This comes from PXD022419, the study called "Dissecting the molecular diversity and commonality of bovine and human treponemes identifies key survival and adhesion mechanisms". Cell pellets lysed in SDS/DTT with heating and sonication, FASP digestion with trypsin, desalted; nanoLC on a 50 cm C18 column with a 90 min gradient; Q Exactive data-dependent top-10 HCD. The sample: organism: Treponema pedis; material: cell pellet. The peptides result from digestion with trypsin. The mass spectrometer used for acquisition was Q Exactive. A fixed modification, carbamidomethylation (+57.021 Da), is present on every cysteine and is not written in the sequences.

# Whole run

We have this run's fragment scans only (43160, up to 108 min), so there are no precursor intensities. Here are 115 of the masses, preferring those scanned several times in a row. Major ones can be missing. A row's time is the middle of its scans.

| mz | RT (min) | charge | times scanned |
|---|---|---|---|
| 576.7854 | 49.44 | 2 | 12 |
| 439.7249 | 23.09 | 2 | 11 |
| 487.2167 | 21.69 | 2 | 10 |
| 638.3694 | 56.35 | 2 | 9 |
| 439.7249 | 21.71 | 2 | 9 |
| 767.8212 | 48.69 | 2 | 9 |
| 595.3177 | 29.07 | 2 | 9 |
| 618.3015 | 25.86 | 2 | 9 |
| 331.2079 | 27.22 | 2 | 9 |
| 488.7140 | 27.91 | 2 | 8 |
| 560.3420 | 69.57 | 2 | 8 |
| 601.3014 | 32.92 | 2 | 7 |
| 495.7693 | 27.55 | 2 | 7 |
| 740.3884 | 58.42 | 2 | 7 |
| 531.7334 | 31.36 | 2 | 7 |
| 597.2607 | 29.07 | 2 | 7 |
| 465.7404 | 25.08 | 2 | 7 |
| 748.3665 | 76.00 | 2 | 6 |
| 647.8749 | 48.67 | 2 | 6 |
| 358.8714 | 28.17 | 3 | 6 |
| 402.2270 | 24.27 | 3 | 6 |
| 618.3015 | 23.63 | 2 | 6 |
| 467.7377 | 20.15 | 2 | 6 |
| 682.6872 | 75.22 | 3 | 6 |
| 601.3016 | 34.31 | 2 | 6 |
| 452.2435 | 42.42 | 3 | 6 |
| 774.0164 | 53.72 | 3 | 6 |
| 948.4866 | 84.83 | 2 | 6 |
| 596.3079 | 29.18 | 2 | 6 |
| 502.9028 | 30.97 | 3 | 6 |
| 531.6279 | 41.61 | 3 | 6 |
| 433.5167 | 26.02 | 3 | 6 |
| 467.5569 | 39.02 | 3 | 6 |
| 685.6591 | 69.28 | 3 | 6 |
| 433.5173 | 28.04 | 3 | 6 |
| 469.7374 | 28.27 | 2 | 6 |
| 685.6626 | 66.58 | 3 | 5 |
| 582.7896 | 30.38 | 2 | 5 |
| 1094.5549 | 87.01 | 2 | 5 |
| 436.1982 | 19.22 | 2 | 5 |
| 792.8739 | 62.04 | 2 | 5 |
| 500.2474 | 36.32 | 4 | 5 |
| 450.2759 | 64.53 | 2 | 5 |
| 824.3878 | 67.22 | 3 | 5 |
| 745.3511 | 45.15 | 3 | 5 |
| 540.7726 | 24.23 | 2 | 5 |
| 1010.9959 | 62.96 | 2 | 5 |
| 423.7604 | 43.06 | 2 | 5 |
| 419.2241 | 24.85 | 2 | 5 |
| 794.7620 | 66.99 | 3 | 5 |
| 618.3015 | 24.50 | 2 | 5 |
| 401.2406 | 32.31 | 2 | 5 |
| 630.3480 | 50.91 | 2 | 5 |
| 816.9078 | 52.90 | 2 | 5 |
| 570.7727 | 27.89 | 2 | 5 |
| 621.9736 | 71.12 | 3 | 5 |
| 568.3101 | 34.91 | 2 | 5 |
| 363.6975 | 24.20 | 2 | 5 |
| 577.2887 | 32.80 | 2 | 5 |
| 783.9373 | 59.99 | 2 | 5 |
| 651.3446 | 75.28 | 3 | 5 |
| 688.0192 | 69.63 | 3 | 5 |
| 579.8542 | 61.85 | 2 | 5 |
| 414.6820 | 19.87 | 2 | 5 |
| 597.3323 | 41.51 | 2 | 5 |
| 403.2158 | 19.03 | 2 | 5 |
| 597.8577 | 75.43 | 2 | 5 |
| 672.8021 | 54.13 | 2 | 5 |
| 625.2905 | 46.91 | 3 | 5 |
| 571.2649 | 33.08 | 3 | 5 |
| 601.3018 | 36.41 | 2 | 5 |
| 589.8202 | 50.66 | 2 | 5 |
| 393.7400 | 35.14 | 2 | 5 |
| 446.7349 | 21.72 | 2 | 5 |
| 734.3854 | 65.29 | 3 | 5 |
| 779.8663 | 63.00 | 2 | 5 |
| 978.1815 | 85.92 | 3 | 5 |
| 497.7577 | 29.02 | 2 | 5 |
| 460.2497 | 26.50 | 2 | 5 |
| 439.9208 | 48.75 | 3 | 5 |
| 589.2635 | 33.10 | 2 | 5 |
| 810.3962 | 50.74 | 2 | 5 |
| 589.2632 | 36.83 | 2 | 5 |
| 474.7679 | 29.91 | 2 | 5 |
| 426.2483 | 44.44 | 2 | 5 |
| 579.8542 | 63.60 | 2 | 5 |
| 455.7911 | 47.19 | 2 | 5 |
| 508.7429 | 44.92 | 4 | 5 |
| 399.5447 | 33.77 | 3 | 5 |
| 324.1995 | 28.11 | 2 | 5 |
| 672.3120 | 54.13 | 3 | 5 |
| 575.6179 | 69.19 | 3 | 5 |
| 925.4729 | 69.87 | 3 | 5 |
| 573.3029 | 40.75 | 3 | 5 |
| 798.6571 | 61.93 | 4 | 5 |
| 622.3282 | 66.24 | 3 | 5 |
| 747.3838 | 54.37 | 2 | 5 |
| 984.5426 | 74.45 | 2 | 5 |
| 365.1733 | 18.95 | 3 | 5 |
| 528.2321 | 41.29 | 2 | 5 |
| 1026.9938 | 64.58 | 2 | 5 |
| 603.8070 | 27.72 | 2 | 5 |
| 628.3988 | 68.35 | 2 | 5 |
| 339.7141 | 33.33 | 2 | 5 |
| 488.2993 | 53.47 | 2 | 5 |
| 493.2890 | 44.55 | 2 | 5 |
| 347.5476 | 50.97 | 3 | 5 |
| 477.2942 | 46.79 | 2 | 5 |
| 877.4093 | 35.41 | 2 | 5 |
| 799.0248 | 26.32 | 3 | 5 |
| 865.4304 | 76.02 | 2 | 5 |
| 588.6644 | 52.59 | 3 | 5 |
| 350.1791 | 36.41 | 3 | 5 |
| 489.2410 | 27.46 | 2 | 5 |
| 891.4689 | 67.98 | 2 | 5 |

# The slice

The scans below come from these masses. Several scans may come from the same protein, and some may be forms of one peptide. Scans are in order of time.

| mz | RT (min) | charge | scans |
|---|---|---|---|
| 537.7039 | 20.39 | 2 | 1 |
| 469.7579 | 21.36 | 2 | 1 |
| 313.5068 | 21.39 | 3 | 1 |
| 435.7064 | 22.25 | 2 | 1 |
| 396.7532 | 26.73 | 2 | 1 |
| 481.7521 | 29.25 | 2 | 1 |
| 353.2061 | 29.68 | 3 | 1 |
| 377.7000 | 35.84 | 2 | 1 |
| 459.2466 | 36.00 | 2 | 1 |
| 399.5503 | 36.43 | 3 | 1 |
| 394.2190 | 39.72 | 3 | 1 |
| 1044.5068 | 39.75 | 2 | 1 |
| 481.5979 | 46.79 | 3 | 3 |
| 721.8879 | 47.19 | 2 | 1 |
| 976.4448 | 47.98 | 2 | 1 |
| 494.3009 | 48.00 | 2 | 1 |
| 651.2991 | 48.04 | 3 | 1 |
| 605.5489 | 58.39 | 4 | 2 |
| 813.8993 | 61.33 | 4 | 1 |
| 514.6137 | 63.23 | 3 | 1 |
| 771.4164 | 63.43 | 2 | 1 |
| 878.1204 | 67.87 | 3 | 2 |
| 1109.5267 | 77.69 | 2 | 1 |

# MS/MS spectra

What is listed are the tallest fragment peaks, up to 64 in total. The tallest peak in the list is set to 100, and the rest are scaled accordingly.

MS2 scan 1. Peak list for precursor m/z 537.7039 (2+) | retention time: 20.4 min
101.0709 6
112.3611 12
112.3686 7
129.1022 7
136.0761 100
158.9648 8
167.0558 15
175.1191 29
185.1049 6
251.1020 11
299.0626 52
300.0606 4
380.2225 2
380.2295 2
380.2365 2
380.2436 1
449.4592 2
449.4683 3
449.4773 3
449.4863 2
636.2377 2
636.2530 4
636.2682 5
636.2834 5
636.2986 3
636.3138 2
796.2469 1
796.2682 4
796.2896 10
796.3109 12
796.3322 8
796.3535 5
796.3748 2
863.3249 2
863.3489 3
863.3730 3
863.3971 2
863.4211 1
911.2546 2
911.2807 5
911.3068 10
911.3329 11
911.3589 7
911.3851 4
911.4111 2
Putative peptide: YDCSQMDR [70%] or something else [30%]
From: Betaine reductase complex component B subunitgamma (TPE_0062, S5ZRD6, Treponema pedis), if the peptide is right
Fragment matches: 101.0709 immonium Q, 136.0761 immonium Y, 175.1191 y1, 251.1020 a2, 636.2834 y5, 796.3109 y6, 911.3329 y7

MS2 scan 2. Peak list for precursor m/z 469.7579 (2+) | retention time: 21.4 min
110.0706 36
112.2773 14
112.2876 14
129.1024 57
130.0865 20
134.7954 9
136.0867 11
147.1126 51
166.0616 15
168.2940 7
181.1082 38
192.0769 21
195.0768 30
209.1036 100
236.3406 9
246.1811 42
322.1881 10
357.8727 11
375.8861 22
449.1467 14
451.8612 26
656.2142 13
Putative peptide: AHLNAADVK [80%] or something else [20%]
From: dTDP-glucose 4,6-dehydratase (rfbB, S6A7U9, Treponema pedis), if the peptide is right
Fragment matches: 110.0706 immonium H, 129.1024 y1-H2O, 130.0865 y1-NH3, 147.1126 y1, 181.1082 a2, 209.1036 b2, 246.1811 y2, 322.1881 b3

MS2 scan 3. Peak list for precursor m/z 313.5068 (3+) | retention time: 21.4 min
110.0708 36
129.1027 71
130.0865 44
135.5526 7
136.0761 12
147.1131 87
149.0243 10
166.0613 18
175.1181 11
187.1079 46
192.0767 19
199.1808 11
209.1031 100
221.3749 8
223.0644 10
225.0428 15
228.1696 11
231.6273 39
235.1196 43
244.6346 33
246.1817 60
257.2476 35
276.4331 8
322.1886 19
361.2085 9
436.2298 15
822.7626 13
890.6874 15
Putative peptide: AHLNAADVK [95%]
From: dTDP-glucose 4,6-dehydratase (rfbB, S6A7U9, Treponema pedis)
Fragment matches: 110.0708 immonium H, 129.1027 y1-H2O, 130.0865 y1-NH3, 147.1131 y1, 209.1031 b2, 228.1696 y2-H2O, 246.1817 y2, 322.1886 b3, 361.2085 y3, 436.2298 b4

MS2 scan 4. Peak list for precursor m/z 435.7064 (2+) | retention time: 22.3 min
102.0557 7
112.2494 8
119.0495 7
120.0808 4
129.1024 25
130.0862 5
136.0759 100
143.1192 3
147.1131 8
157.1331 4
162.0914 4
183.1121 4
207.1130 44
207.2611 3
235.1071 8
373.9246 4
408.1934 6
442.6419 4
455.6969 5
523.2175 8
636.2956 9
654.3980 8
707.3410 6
Putative peptide: YAIDCTK [99%]
From: dTDP-glucose 4,6-dehydratase (rfbB, S6A7U9, Treponema pedis)
Fragment matches: 129.1024 y1-H2O, 130.0862 y1-NH3, 136.0759 immonium Y, 147.1131 y1, 207.1130 a2, 235.1071 b2, 408.1934 y3, 523.2175 y4, 636.2956 y5, 707.3410 y6

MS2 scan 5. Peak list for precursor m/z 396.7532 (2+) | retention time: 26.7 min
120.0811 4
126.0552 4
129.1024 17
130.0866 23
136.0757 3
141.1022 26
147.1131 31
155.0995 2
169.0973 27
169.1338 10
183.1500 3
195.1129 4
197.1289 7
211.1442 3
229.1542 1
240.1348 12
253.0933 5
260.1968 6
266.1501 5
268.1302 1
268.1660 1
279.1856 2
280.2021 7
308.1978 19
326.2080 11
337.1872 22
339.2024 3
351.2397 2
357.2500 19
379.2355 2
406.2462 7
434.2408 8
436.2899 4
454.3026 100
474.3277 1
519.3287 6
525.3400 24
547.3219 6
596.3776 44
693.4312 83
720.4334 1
Putative peptide: VPAAPPIK [99%]
From: Betaine reductase complex component B subunitgamma (TPE_0062, S5ZRD6, Treponema pedis)
Fragment matches: 129.1024 y1-H2O, 130.0866 y1-NH3, 141.1022 internal-PA-CO, 147.1131 y1, 169.0973 internal-PA, 169.1338 a2, 183.1500 internal-PI-CO, 195.1129 internal-PP, 197.1289 b2, 211.1442 internal-PI, 240.1348 internal-PAA, 260.1968 y2, 266.1501 internal-APP, 268.1660 b3, 308.1978 internal-PPI, 337.1872 internal-PAAP, 339.2024 b4, 357.2500 y3, 379.2355 internal-APPI, 434.2408 internal-PAAPP, 436.2899 y4-H2O, 454.3026 y4, 525.3400 y5, 547.3219 internal-PAAPPI, 596.3776 y6, 693.4312 y7

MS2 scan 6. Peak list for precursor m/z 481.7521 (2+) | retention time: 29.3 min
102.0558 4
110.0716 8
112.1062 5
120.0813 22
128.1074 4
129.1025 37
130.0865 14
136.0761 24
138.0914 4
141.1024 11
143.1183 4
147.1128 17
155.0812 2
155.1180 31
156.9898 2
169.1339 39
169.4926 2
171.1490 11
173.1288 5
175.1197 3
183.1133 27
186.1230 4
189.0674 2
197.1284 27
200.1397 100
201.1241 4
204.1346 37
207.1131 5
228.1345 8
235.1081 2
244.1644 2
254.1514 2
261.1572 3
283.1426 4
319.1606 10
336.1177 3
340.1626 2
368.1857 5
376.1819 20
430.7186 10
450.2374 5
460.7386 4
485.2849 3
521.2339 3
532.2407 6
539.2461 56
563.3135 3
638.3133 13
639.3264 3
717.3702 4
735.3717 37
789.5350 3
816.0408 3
Putative peptide: NLPVYGDGK [99%]
From: dTDP-glucose 4,6-dehydratase (rfbB, S6A7U9, Treponema pedis)
Fragment matches: 129.1025 y1-H2O, 130.0865 y1-NH3, 136.0761 immonium Y, 147.1128 y1, 169.1339 internal-PV-CO, 186.1230 y2-H2O, 197.1284 internal-PV, 200.1397 a2, 204.1346 y2, 228.1345 b2, 319.1606 y3, 336.1177 internal-YGD, 368.1857 y7^2, 376.1819 y4, 521.2339 y5-H2O, 532.2407 internal-PVYGD, 539.2461 y5, 638.3133 y6, 735.3717 y7

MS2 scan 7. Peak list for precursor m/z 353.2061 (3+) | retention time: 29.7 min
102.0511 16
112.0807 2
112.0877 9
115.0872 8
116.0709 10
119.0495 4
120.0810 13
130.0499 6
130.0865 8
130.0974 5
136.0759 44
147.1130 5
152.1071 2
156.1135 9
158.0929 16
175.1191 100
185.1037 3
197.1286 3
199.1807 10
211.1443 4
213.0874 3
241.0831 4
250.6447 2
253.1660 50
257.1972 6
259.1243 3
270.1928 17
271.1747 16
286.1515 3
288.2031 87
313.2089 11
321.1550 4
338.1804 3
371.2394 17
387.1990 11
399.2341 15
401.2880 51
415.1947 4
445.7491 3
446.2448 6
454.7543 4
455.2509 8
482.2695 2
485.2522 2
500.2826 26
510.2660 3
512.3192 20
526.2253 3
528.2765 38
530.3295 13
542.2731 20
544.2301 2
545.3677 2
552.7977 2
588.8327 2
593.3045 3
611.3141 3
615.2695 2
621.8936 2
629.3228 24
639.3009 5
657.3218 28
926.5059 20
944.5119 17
Putative peptide: LREEELLR [65%] or LREEELIR [30%]
The I/L forms fit the peaks equally well.
From: Flagellar M-ring protein FliF (HMPREF9195_02248, A0AA87TE27, Treponema medium)
Fragment matches, taking the likeliest candidate: 112.0877 immonium R-NH3, 158.0929 y1-NH3, 175.1191 y1, 253.1660 b2-NH3, 270.1928 b2, 271.1747 y2-NH3, 286.1515 internal-RE, 288.2031 y2, 371.2394 a3, 399.2341 b3, 401.2880 y3, 415.1947 internal-REE, 500.2826 a4, 510.2660 b4-H2O, 512.3192 y4-H2O, 528.2765 b4, 530.3295 y4, 629.3228 a5, 657.3218 b5, 926.5059 y7-H2O, 944.5119 y7

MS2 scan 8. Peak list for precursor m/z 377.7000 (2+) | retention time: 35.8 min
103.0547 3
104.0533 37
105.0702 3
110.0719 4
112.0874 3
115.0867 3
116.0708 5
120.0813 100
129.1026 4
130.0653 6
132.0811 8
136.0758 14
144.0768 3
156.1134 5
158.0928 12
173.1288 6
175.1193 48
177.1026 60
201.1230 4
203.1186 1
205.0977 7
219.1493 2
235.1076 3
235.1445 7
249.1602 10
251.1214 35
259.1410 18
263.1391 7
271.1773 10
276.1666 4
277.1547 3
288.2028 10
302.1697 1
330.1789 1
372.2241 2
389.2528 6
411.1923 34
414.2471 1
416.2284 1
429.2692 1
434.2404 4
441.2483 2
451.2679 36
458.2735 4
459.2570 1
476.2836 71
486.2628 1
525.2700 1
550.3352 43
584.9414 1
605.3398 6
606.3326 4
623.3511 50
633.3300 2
Putative peptide: no confident match

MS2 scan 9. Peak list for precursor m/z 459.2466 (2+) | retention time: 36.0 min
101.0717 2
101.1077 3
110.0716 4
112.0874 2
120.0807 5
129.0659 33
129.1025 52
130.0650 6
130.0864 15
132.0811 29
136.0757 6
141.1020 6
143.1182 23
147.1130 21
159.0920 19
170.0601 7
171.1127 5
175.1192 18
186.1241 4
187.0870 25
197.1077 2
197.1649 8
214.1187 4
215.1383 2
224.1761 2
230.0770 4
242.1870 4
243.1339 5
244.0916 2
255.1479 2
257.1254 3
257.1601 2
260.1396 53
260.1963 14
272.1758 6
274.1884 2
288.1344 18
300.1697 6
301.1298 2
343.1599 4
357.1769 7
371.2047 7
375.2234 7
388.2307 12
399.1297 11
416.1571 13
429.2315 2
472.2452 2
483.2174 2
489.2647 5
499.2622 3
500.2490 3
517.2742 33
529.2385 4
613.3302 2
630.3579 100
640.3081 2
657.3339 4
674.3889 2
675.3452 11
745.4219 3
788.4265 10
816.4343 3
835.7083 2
Putative peptide: TWIENVR [99%]
From: dTDP-glucose 4,6-dehydratase (rfbB, S6A7U9, Treponema pedis)
Fragment matches: 112.0874 immonium R-NH3, 159.0920 immonium W, 175.1192 y1, 186.1241 internal-NV-CO, 214.1187 internal-NV, 215.1383 internal-IE-CO, 243.1339 internal-IE, 244.0916 internal-EN, 257.1601 y2-NH3, 260.1396 a2, 272.1758 internal-WI-CO, 274.1884 y2, 288.1344 b2, 300.1697 internal-WI, 343.1599 internal-ENV, 357.1769 internal-IEN, 371.2047 y3-NH3, 388.2307 y3, 499.2622 y4-H2O, 500.2490 y4-NH3, 517.2742 y4, 613.3302 y5-NH3, 630.3579 y5, 816.4343 y6
Another precursor seems to contribute: KLWNDLK, charge 2, m/z 458.77; its peaks: 147.1130 y1, 242.1870 b2, 260.1963 y2, 375.2234 y3, 489.2647 y4, 657.3339 b5, 675.3452 y5, 788.4265 y6

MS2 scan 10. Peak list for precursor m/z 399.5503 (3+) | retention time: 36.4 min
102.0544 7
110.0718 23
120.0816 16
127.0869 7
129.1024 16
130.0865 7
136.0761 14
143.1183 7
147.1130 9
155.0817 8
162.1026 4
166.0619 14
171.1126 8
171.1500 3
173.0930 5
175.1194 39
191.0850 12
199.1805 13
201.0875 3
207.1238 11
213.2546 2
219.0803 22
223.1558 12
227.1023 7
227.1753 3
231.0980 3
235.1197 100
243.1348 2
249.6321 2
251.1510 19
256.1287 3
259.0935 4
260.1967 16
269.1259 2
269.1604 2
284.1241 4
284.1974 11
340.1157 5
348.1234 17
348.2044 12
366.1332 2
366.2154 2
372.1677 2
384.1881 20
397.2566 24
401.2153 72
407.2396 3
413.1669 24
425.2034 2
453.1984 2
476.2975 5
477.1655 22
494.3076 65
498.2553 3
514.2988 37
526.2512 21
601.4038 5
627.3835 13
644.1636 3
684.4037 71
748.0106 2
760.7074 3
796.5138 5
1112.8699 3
Putative peptide: M(ox)AEEIIPHLK [99%]
From: Betaine reductase complex component B subunitgamma (TPE_0062, S5ZRD6, Treponema pedis)
Fragment matches: 102.0544 immonium E, 110.0718 immonium H, 129.1024 y1-H2O, 130.0865 y1-NH3, 147.1130 y1, 155.0817 b2-CH4SO, 191.0850 a2, 219.0803 b2, 260.1967 y2, 284.1241 b3-CH4SO, 348.1234 b3, 348.2044 internal-IPH, 397.2566 y3, 413.1669 b4-CH4SO, 476.2975 y4-H2O, 477.1655 b4, 494.3076 y4, 526.2512 b5-CH4SO
Another precursor seems to contribute: LGIIPER, charge 2, m/z 399.25; its peaks: 171.1126 b2, 175.1194 y1, 284.1974 b3, 401.2153 y3, 514.2988 y4, 627.3835 y5, 684.4037 y6

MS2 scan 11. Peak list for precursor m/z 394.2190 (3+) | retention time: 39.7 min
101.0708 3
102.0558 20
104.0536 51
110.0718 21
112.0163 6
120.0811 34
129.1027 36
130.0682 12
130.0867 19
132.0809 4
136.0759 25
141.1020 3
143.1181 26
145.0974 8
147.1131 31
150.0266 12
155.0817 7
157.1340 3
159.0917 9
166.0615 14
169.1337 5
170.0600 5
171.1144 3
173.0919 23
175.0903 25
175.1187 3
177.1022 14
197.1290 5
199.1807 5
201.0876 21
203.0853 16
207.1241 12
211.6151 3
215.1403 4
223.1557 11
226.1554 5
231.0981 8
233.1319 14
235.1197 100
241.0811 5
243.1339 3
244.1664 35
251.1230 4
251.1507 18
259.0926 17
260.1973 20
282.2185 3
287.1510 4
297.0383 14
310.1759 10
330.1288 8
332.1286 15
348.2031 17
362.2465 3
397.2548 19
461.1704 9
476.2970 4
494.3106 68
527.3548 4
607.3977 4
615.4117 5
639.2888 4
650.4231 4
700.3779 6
Compared with scan 10, the neutral mass is about 15.99 Da lighter. The peaks in common include that scan's y1, y2, y3 and y4. Moved by the same mass: that scan's b2 to 203.0853, b3 to 332.1286, b4 to 461.1704.
Putative peptide: MAEEIIPHLK [99%]
From: Betaine reductase complex component B subunitgamma (TPE_0062, S5ZRD6, Treponema pedis)
Fragment matches: 102.0558 immonium E, 104.0536 immonium M, 110.0718 immonium H, 129.1027 y1-H2O, 130.0867 y1-NH3, 147.1131 y1, 175.0903 a2, 203.0853 b2, 260.1973 y2, 330.1288 internal-AEE, 332.1286 b3, 348.2031 internal-IPH, 397.2548 y3, 461.1704 b4, 476.2970 y4-H2O, 494.3106 y4, 607.3977 y5

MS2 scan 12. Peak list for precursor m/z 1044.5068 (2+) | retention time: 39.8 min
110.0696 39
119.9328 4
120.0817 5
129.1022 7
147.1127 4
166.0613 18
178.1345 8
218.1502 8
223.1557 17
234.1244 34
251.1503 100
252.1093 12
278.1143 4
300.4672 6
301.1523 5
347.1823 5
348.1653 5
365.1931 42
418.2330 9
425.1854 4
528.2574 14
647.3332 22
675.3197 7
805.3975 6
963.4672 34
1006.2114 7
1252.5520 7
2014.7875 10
Putative peptide: LHNYFYSTVGTGTTQAEAK [99%]
From: Betaine reductase complex component B subunitgamma (TPE_0062, S5ZRD6, Treponema pedis)
Fragment matches: 110.0696 immonium H, 120.0817 immonium F, 129.1022 y1-H2O, 147.1127 y1, 218.1502 y2, 223.1557 a2, 251.1503 b2, 252.1093 internal-HN, 278.1143 internal-NY, 301.1523 internal-TQA, 347.1823 b3-H2O, 348.1653 b3-NH3, 365.1931 b3, 418.2330 y4, 528.2574 b4, 647.3332 y6, 675.3197 b5, 805.3975 y8, 963.4672 y10

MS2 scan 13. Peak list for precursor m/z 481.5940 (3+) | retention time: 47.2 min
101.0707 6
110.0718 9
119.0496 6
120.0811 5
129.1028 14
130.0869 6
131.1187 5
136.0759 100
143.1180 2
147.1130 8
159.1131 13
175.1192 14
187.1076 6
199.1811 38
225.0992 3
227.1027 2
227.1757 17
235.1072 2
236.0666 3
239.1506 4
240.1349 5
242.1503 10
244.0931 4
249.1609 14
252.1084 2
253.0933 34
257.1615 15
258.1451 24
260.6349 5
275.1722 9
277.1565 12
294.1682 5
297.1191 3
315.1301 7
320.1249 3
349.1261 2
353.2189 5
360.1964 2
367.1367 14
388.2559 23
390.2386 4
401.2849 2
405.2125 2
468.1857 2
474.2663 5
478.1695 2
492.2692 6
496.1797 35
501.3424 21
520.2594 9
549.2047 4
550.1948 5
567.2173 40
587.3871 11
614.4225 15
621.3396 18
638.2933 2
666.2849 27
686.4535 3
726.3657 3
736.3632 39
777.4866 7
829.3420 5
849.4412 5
Putative peptide: DHNEAVYLILQK [99%]
From: dTDP-glucose 4,6-dehydratase (rfbB, S6A7U9, Treponema pedis)
Fragment matches: 101.0707 immonium Q, 110.0718 immonium H, 129.1028 y1-H2O, 130.0869 y1-NH3, 136.0759 immonium Y, 147.1130 y1, 199.1811 internal-LI-CO, 225.0992 a2, 227.1757 internal-LI, 242.1503 internal-LQ, 244.0931 internal-NE, 249.1609 internal-YL-CO, 252.1084 internal-HN, 253.0933 b2, 257.1615 y2-H2O, 258.1451 y2-NH3, 275.1722 y2, 277.1565 internal-YL, 297.1191 internal-NEA-H2O, 315.1301 internal-NEA, 349.1261 b3-H2O, 367.1367 b3, 388.2559 y3, 390.2386 internal-YLI, 468.1857 a4, 478.1695 b4-H2O, 496.1797 b4, 501.3424 y4, 549.2047 b5-H2O, 550.1948 b5-NH3, 567.2173 b5, 614.4225 y5, 638.2933 a6, 666.2849 b6, 777.4866 y6, 829.3420 b7
Another precursor seems to contribute: RHPEYAVSVLLR, charge 3, m/z 480.61; its peaks: 175.1192 y1, 294.1682 b2, 401.2849 y3, 520.2594 b4, 587.3871 y5, 686.4535 y6

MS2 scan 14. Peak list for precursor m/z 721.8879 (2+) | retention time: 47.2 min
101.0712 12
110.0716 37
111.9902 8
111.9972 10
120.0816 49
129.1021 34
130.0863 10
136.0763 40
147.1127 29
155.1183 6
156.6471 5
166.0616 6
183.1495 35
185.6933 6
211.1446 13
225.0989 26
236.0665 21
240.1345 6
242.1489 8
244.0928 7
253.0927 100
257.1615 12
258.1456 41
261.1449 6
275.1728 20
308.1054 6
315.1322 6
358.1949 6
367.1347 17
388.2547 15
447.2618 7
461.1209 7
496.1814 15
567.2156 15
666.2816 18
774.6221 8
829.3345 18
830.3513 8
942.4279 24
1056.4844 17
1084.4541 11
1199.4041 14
The same neutral mass as scan 13, in a different charge state and at about the same time. Shared peaks include scan 13's b3, b4, b5, b6, b7, y1, y2 and y3.
Putative peptide: DHNEAVYLILQK [99%]
From: dTDP-glucose 4,6-dehydratase (rfbB, S6A7U9, Treponema pedis)
Fragment matches: 101.0712 immonium Q, 110.0716 immonium H, 129.1021 y1-H2O, 130.0863 y1-NH3, 136.0763 immonium Y, 147.1127 y1, 225.0989 a2, 242.1489 internal-LQ, 244.0928 internal-NE, 253.0927 b2, 257.1615 y2-H2O, 258.1456 y2-NH3, 275.1728 y2, 315.1322 internal-NEA, 367.1347 b3, 388.2547 y3, 447.2618 internal-AVYL, 496.1814 b4, 567.2156 b5, 666.2816 b6, 829.3345 b7, 942.4279 b8

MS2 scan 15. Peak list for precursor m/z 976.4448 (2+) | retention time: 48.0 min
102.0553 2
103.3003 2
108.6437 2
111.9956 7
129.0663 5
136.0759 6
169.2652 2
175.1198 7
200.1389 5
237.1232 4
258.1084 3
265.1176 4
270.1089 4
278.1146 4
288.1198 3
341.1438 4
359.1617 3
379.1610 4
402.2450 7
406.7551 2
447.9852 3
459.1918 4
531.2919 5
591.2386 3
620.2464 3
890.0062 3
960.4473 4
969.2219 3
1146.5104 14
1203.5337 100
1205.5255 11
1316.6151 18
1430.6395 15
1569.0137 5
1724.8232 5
Putative peptide: AGETYNIGGENEWENIR [99%]
From: dTDP-glucose 4,6-dehydratase (rfbB, S6A7U9, Treponema pedis)
Fragment matches: 102.0553 immonium E, 129.0663 b2, 136.0759 immonium Y, 175.1198 y1, 237.1232 internal-TY-CO, 258.1084 b3, 265.1176 internal-TY, 270.1089 internal-GET-H2O, 278.1146 internal-YN, 288.1198 internal-GET, 341.1438 b4-H2O, 359.1617 b4, 379.1610 internal-TYN, 402.2450 y3, 531.2919 y4, 960.4473 y7, 1146.5104 y9, 1203.5337 y10, 1316.6151 y11, 1430.6395 y12

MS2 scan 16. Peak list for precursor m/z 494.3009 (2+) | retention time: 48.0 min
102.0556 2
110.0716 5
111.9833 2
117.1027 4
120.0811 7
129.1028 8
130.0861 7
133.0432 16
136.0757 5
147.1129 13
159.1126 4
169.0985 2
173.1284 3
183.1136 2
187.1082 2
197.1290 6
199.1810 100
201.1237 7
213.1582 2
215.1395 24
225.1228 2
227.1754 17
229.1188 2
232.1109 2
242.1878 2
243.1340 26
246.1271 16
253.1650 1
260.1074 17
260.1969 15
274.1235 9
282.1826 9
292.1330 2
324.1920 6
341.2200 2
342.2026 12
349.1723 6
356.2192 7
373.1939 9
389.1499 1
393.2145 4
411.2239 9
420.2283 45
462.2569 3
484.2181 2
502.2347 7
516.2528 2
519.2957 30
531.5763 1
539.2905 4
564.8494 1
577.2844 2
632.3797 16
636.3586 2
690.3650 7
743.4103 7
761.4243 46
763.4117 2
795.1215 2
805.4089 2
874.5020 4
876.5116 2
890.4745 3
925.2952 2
Putative peptide: LIEIVCLK [99%]
From: dTDP-glucose 4,6-dehydratase (rfbB, S6A7U9, Treponema pedis)
Fragment matches: 102.0556 immonium E, 129.1028 y1-H2O, 130.0861 y1-NH3, 133.0432 immonium C(cam), 147.1129 y1, 199.1810 a2, 213.1582 internal-IV, 215.1395 internal-IE-CO, 225.1228 internal-IE-H2O, 227.1754 b2, 232.1109 internal-VC-CO, 242.1878 y2-H2O, 243.1340 internal-IE, 246.1271 internal-CL-CO, 260.1074 internal-VC, 260.1969 y2, 274.1235 internal-CL, 324.1920 internal-EIV-H2O, 342.2026 internal-EIV, 356.2192 b3, 420.2283 y3, 502.2347 internal-EIVC, 519.2957 y4, 632.3797 y5, 743.4103 y6-H2O, 761.4243 y6, 874.5020 y7

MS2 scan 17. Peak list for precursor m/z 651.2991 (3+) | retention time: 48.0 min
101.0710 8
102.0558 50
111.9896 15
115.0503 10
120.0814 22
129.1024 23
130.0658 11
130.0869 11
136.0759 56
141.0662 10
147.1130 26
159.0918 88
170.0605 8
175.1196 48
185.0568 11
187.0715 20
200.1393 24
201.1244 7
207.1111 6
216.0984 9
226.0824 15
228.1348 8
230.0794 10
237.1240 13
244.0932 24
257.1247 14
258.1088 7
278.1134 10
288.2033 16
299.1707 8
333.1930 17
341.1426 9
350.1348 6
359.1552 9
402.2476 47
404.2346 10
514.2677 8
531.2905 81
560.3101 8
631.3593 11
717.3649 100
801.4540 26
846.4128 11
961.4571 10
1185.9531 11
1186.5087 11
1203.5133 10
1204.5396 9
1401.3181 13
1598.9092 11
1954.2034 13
Same neutral mass as scan 15, at another charge and at about the same time. Shared peaks include that scan's b3, b4, y1, y3 and y4.
Putative peptide: AGETYNIGGENEWENIR [99%]
From: dTDP-glucose 4,6-dehydratase (rfbB, S6A7U9, Treponema pedis)
Fragment matches: 101.0710 a2, 102.0558 immonium E, 115.0503 internal-GG, 136.0759 immonium Y, 159.0918 immonium W, 175.1196 y1, 187.0715 internal-GE, 200.1393 internal-NI-CO, 216.0984 internal-EN-CO, 226.0824 internal-EN-H2O, 228.1348 internal-NI, 244.0932 internal-EN, 258.1088 b3, 278.1134 internal-YN, 288.2033 y2, 341.1426 b4-H2O, 359.1552 b4, 402.2476 y3, 514.2677 y4-NH3, 531.2905 y4, 717.3649 y5, 846.4128 y6, 1186.5087 y10-NH3

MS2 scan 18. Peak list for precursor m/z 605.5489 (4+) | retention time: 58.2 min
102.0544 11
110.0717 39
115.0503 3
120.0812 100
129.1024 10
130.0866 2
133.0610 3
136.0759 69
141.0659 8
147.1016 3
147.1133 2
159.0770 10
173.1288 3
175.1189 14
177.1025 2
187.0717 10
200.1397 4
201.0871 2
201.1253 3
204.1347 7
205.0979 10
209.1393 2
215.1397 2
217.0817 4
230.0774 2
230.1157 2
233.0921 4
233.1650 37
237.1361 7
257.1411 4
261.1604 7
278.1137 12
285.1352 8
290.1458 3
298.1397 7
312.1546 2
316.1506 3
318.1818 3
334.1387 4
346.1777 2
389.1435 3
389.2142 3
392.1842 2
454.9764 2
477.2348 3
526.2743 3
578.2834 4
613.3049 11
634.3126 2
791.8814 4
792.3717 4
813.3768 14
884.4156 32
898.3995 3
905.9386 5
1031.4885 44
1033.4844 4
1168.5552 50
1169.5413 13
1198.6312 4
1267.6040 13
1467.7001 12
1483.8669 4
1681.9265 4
Putative peptide: IFGEYNIDTVVHFAAESHVDR [99%]
From: dTDP-glucose 4,6-dehydratase (rfbB, S6A7U9, Treponema pedis)
Fragment matches: 102.0544 immonium E, 110.0717 immonium H, 120.0812 immonium F, 136.0759 immonium Y, 159.0770 internal-GE-CO, 173.1288 internal-TV-CO, 175.1189 y1, 177.1025 internal-FG-CO, 187.0717 internal-GE, 201.0871 internal-AE, 201.1253 internal-TV, 205.0979 internal-FG, 209.1393 internal-VH-CO, 217.0817 internal-DT, 233.1650 a2, 237.1361 internal-VH, 257.1411 internal-HF-CO, 261.1604 b2, 278.1137 internal-YN, 285.1352 internal-HF, 290.1458 y2, 298.1397 internal-DTV-H2O, 316.1506 internal-DTV, 318.1818 b3, 334.1387 internal-FGE, 389.2142 y3, 526.2743 y4, 613.3049 y5, 634.3126 y11^2, 791.8814 y14^2, 813.3768 y7, 884.4156 y8, 1031.4885 y9, 1168.5552 y10, 1267.6040 y11

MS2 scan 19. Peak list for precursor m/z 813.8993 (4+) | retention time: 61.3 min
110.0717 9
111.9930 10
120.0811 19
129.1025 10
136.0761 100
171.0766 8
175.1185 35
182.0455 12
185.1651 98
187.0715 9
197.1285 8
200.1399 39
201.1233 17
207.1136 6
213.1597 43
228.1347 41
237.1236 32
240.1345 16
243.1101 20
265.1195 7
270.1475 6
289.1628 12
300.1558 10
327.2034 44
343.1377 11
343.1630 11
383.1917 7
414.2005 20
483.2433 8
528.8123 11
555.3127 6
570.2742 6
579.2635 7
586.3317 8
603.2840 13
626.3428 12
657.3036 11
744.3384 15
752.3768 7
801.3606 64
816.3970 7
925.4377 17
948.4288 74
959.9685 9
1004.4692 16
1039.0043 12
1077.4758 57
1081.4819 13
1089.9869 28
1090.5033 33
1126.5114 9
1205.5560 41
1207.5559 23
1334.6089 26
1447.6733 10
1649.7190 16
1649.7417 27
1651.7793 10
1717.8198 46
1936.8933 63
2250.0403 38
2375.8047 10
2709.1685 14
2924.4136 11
Putative peptide: VINLDALTYAGNASSLSDIEKEFGSSSGHNR [99%]
From: dTDP-glucose 4,6-dehydratase (rfbB, S6A7U9, Treponema pedis)
Fragment matches: 110.0717 immonium H, 120.0811 immonium F, 136.0761 immonium Y, 175.1185 y1, 185.1651 a2, 187.0715 internal-DA, 200.1399 internal-IN-CO, 201.1233 internal-SL, 213.1597 b2, 228.1347 internal-IN, 237.1236 internal-TY-CO, 243.1101 internal-AGN, 265.1195 internal-TY, 289.1628 y2, 300.1558 internal-LDA, 327.2034 b3, 343.1630 internal-NLD, 414.2005 internal-NLDA, 483.2433 y4, 555.3127 b5, 570.2742 y5, 603.2840 y11^2, 626.3428 b6, 657.3036 y6, 744.3384 y7, 801.3606 y8, 925.4377 y17^2, 948.4288 y9, 1004.4692 y19^2, 1077.4758 y10, 1081.4819 y21-NH3^2, 1089.9869 y21^2, 1205.5560 y11, 1334.6089 y12, 1447.6733 y13, 1649.7417 y15, 1936.8933 y18, 2250.0403 y22

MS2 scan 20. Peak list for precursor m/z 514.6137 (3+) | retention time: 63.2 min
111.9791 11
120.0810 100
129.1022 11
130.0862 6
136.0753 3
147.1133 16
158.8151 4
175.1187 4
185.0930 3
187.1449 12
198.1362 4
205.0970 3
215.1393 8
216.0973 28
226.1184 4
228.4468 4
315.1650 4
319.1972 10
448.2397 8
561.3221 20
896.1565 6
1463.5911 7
Putative peptide: TNVFGTFTLLETAK [90%]
From: dTDP-glucose 4,6-dehydratase (rfbB, S6A7U9, Treponema pedis)
Fragment matches: 120.0810 immonium F, 129.1022 y1-H2O, 130.0862 y1-NH3, 147.1133 y1, 187.1449 internal-TL-CO, 205.0970 internal-FG, 215.1393 internal-TL, 216.0973 b2, 315.1650 b3, 319.1972 y3, 448.2397 y4, 561.3221 y5

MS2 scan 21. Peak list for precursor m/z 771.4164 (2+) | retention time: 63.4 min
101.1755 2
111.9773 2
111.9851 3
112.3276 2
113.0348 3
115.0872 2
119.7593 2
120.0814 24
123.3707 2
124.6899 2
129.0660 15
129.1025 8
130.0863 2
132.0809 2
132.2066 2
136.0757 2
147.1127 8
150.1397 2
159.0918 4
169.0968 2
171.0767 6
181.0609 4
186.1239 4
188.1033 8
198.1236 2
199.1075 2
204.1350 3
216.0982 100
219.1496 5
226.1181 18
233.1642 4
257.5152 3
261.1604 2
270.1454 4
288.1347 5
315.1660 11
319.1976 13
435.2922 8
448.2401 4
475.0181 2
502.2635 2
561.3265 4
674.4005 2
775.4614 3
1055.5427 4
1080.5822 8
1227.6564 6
Same neutral mass as scan 20, in a different charge state and at about the same time. Shared peaks include scan 20's b2, b3, y1, y3, y4 and y5.
Putative peptide: TNVFGTFTLLETAK [99%]
From: dTDP-glucose 4,6-dehydratase (rfbB, S6A7U9, Treponema pedis)
Fragment matches: 120.0814 immonium F, 129.1025 y1-H2O, 130.0863 y1-NH3, 147.1127 y1, 188.1033 a2, 216.0982 b2, 315.1660 b3, 319.1976 y3, 448.2401 y4, 561.3265 y5, 674.4005 y6, 775.4614 y7, 1080.5822 y10, 1227.6564 y11

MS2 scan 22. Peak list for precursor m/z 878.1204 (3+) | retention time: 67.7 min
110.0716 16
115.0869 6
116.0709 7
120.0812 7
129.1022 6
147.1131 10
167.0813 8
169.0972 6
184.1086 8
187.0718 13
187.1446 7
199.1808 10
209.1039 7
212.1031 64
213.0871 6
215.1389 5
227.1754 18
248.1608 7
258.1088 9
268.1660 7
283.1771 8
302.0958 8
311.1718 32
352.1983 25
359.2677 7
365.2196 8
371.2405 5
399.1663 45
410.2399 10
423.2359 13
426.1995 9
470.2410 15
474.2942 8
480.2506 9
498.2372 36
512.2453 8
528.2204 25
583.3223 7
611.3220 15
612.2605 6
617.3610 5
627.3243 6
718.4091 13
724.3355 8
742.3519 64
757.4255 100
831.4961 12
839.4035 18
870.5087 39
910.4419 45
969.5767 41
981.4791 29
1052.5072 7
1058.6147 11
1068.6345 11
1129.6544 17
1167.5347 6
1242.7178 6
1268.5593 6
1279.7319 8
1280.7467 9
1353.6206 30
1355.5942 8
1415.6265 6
Putative peptide: TIHAGFDPAAADADPNVVLPWDVLK [99%]
From: Betaine reductase complex component B subunitgamma (TPE_0062, S5ZRD6, Treponema pedis)
Fragment matches: 110.0716 immonium H, 120.0812 immonium F, 129.1022 y1-H2O, 147.1131 y1, 169.0972 internal-PA, 184.1086 internal-PN-CO, 187.0718 internal-AD, 187.1446 a2, 209.1039 internal-HA, 212.1031 internal-PN, 213.0871 internal-DP, 215.1389 b2, 258.1088 internal-AAD, 302.0958 internal-DAD, 311.1718 internal-PNV, 352.1983 b3, 359.2677 y3, 399.1663 internal-PWD, 410.2399 internal-PNVV, 423.2359 b4, 426.1995 internal-DPNV, 474.2942 y4, 480.2506 b5, 498.2372 internal-PWDV, 611.3220 internal-PWDVL, 627.3243 b6, 724.3355 b7-H2O, 742.3519 b7, 757.4255 y6, 839.4035 b8, 870.5087 y7, 910.4419 b9, 969.5767 y8, 981.4791 b10, 1052.5072 b11, 1068.6345 y9, 1167.5347 b12, 1279.7319 y11, 1353.6206 b14

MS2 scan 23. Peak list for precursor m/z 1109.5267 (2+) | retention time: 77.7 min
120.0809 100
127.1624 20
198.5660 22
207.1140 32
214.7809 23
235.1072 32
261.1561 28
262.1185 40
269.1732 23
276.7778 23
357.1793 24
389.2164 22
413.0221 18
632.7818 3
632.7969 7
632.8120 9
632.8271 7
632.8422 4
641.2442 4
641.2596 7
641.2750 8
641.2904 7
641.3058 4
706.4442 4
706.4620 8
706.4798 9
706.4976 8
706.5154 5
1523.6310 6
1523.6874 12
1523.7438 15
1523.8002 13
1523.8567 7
Putative peptide: SFNFEAGLADTVDWYLQNK [45%] or something else [55%]
From: dTDP-glucose 4,6-dehydratase (rfbB, S6A7U9, Treponema pedis), if the peptide is right
Fragment matches: 120.0809 immonium F, 207.1140 a2, 235.1072 b2, 261.1561 y2, 262.1185 internal-FN, 357.1793 internal-GLAD, 389.2164 y3, 632.7969 y10-NH3^2, 641.3058 y10^2

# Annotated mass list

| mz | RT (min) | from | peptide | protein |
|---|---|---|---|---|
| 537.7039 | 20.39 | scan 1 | YDCSQMDR (uncertain) | Betaine reductase complex component B subunitgamma (S5ZRD6), if the peptide is right |
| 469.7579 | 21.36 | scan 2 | AHLNAADVK (uncertain) | rfbB, if the peptide is right |
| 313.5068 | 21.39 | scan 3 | AHLNAADVK | rfbB |
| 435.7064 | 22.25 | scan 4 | YAIDCTK | rfbB |
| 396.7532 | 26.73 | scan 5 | VPAAPPIK | Betaine reductase complex component B subunitgamma (S5ZRD6) |
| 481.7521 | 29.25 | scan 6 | NLPVYGDGK | rfbB |
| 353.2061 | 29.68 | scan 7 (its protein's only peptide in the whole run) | LREEELLR (I or L uncertain) | Flagellar M-ring protein FliF (A0AA87TE27) (rests on one peptide) |
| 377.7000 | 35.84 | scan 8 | unknown | - |
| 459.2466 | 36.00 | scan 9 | TWIENVR | rfbB |
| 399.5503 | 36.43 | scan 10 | M(ox)AEEIIPHLK | Betaine reductase complex component B subunitgamma (S5ZRD6) |
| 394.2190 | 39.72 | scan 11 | MAEEIIPHLK | Betaine reductase complex component B subunitgamma (S5ZRD6) |
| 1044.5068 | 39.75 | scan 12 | LHNYFYSTVGTGTTQAEAK | Betaine reductase complex component B subunitgamma (S5ZRD6) |
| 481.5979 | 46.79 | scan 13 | DHNEAVYLILQK | rfbB |
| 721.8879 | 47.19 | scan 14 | DHNEAVYLILQK | rfbB |
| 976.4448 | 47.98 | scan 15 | AGETYNIGGENEWENIR | rfbB |
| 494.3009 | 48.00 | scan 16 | LIEIVCLK | rfbB |
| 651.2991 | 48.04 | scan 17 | AGETYNIGGENEWENIR | rfbB |
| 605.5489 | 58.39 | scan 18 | IFGEYNIDTVVHFAAESHVDR | rfbB |
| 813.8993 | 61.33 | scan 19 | VINLDALTYAGNASSLSDIEKEFGSSSGHNR | rfbB |
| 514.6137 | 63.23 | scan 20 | TNVFGTFTLLETAK | rfbB |
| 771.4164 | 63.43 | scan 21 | TNVFGTFTLLETAK | rfbB |
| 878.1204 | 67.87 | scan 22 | TIHAGFDPAAADADPNVVLPWDVLK | Betaine reductase complex component B subunitgamma (S5ZRD6) |
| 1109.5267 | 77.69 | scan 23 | SFNFEAGLADTVDWYLQNK (only a guess) | rfbB, if the peptide is right |

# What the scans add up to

- Scans 3, 4, 6, 9, 13, 14, 15, 16, 17, 18, 19, 20 and 21: 10 peptides of dTDP-glucose 4,6-dehydratase (rfbB, S6A7U9, Treponema pedis). These scans cover residues 35-65, 82-102, 113-126, 225-233, 243-254, 257-273, 278-294, 310-316 and 345-351 of its 366 residues. Scans 2 and 23 may belong here too.
- Scans 5, 10, 11, 12 and 22: 4 peptides of Betaine reductase complex component B subunitgamma (TPE_0062, S5ZRD6, Treponema pedis). These scans cover residues 214-221, 271-295, 306-324 and 326-335 of its 347 residues. Scan 1 may belong here too.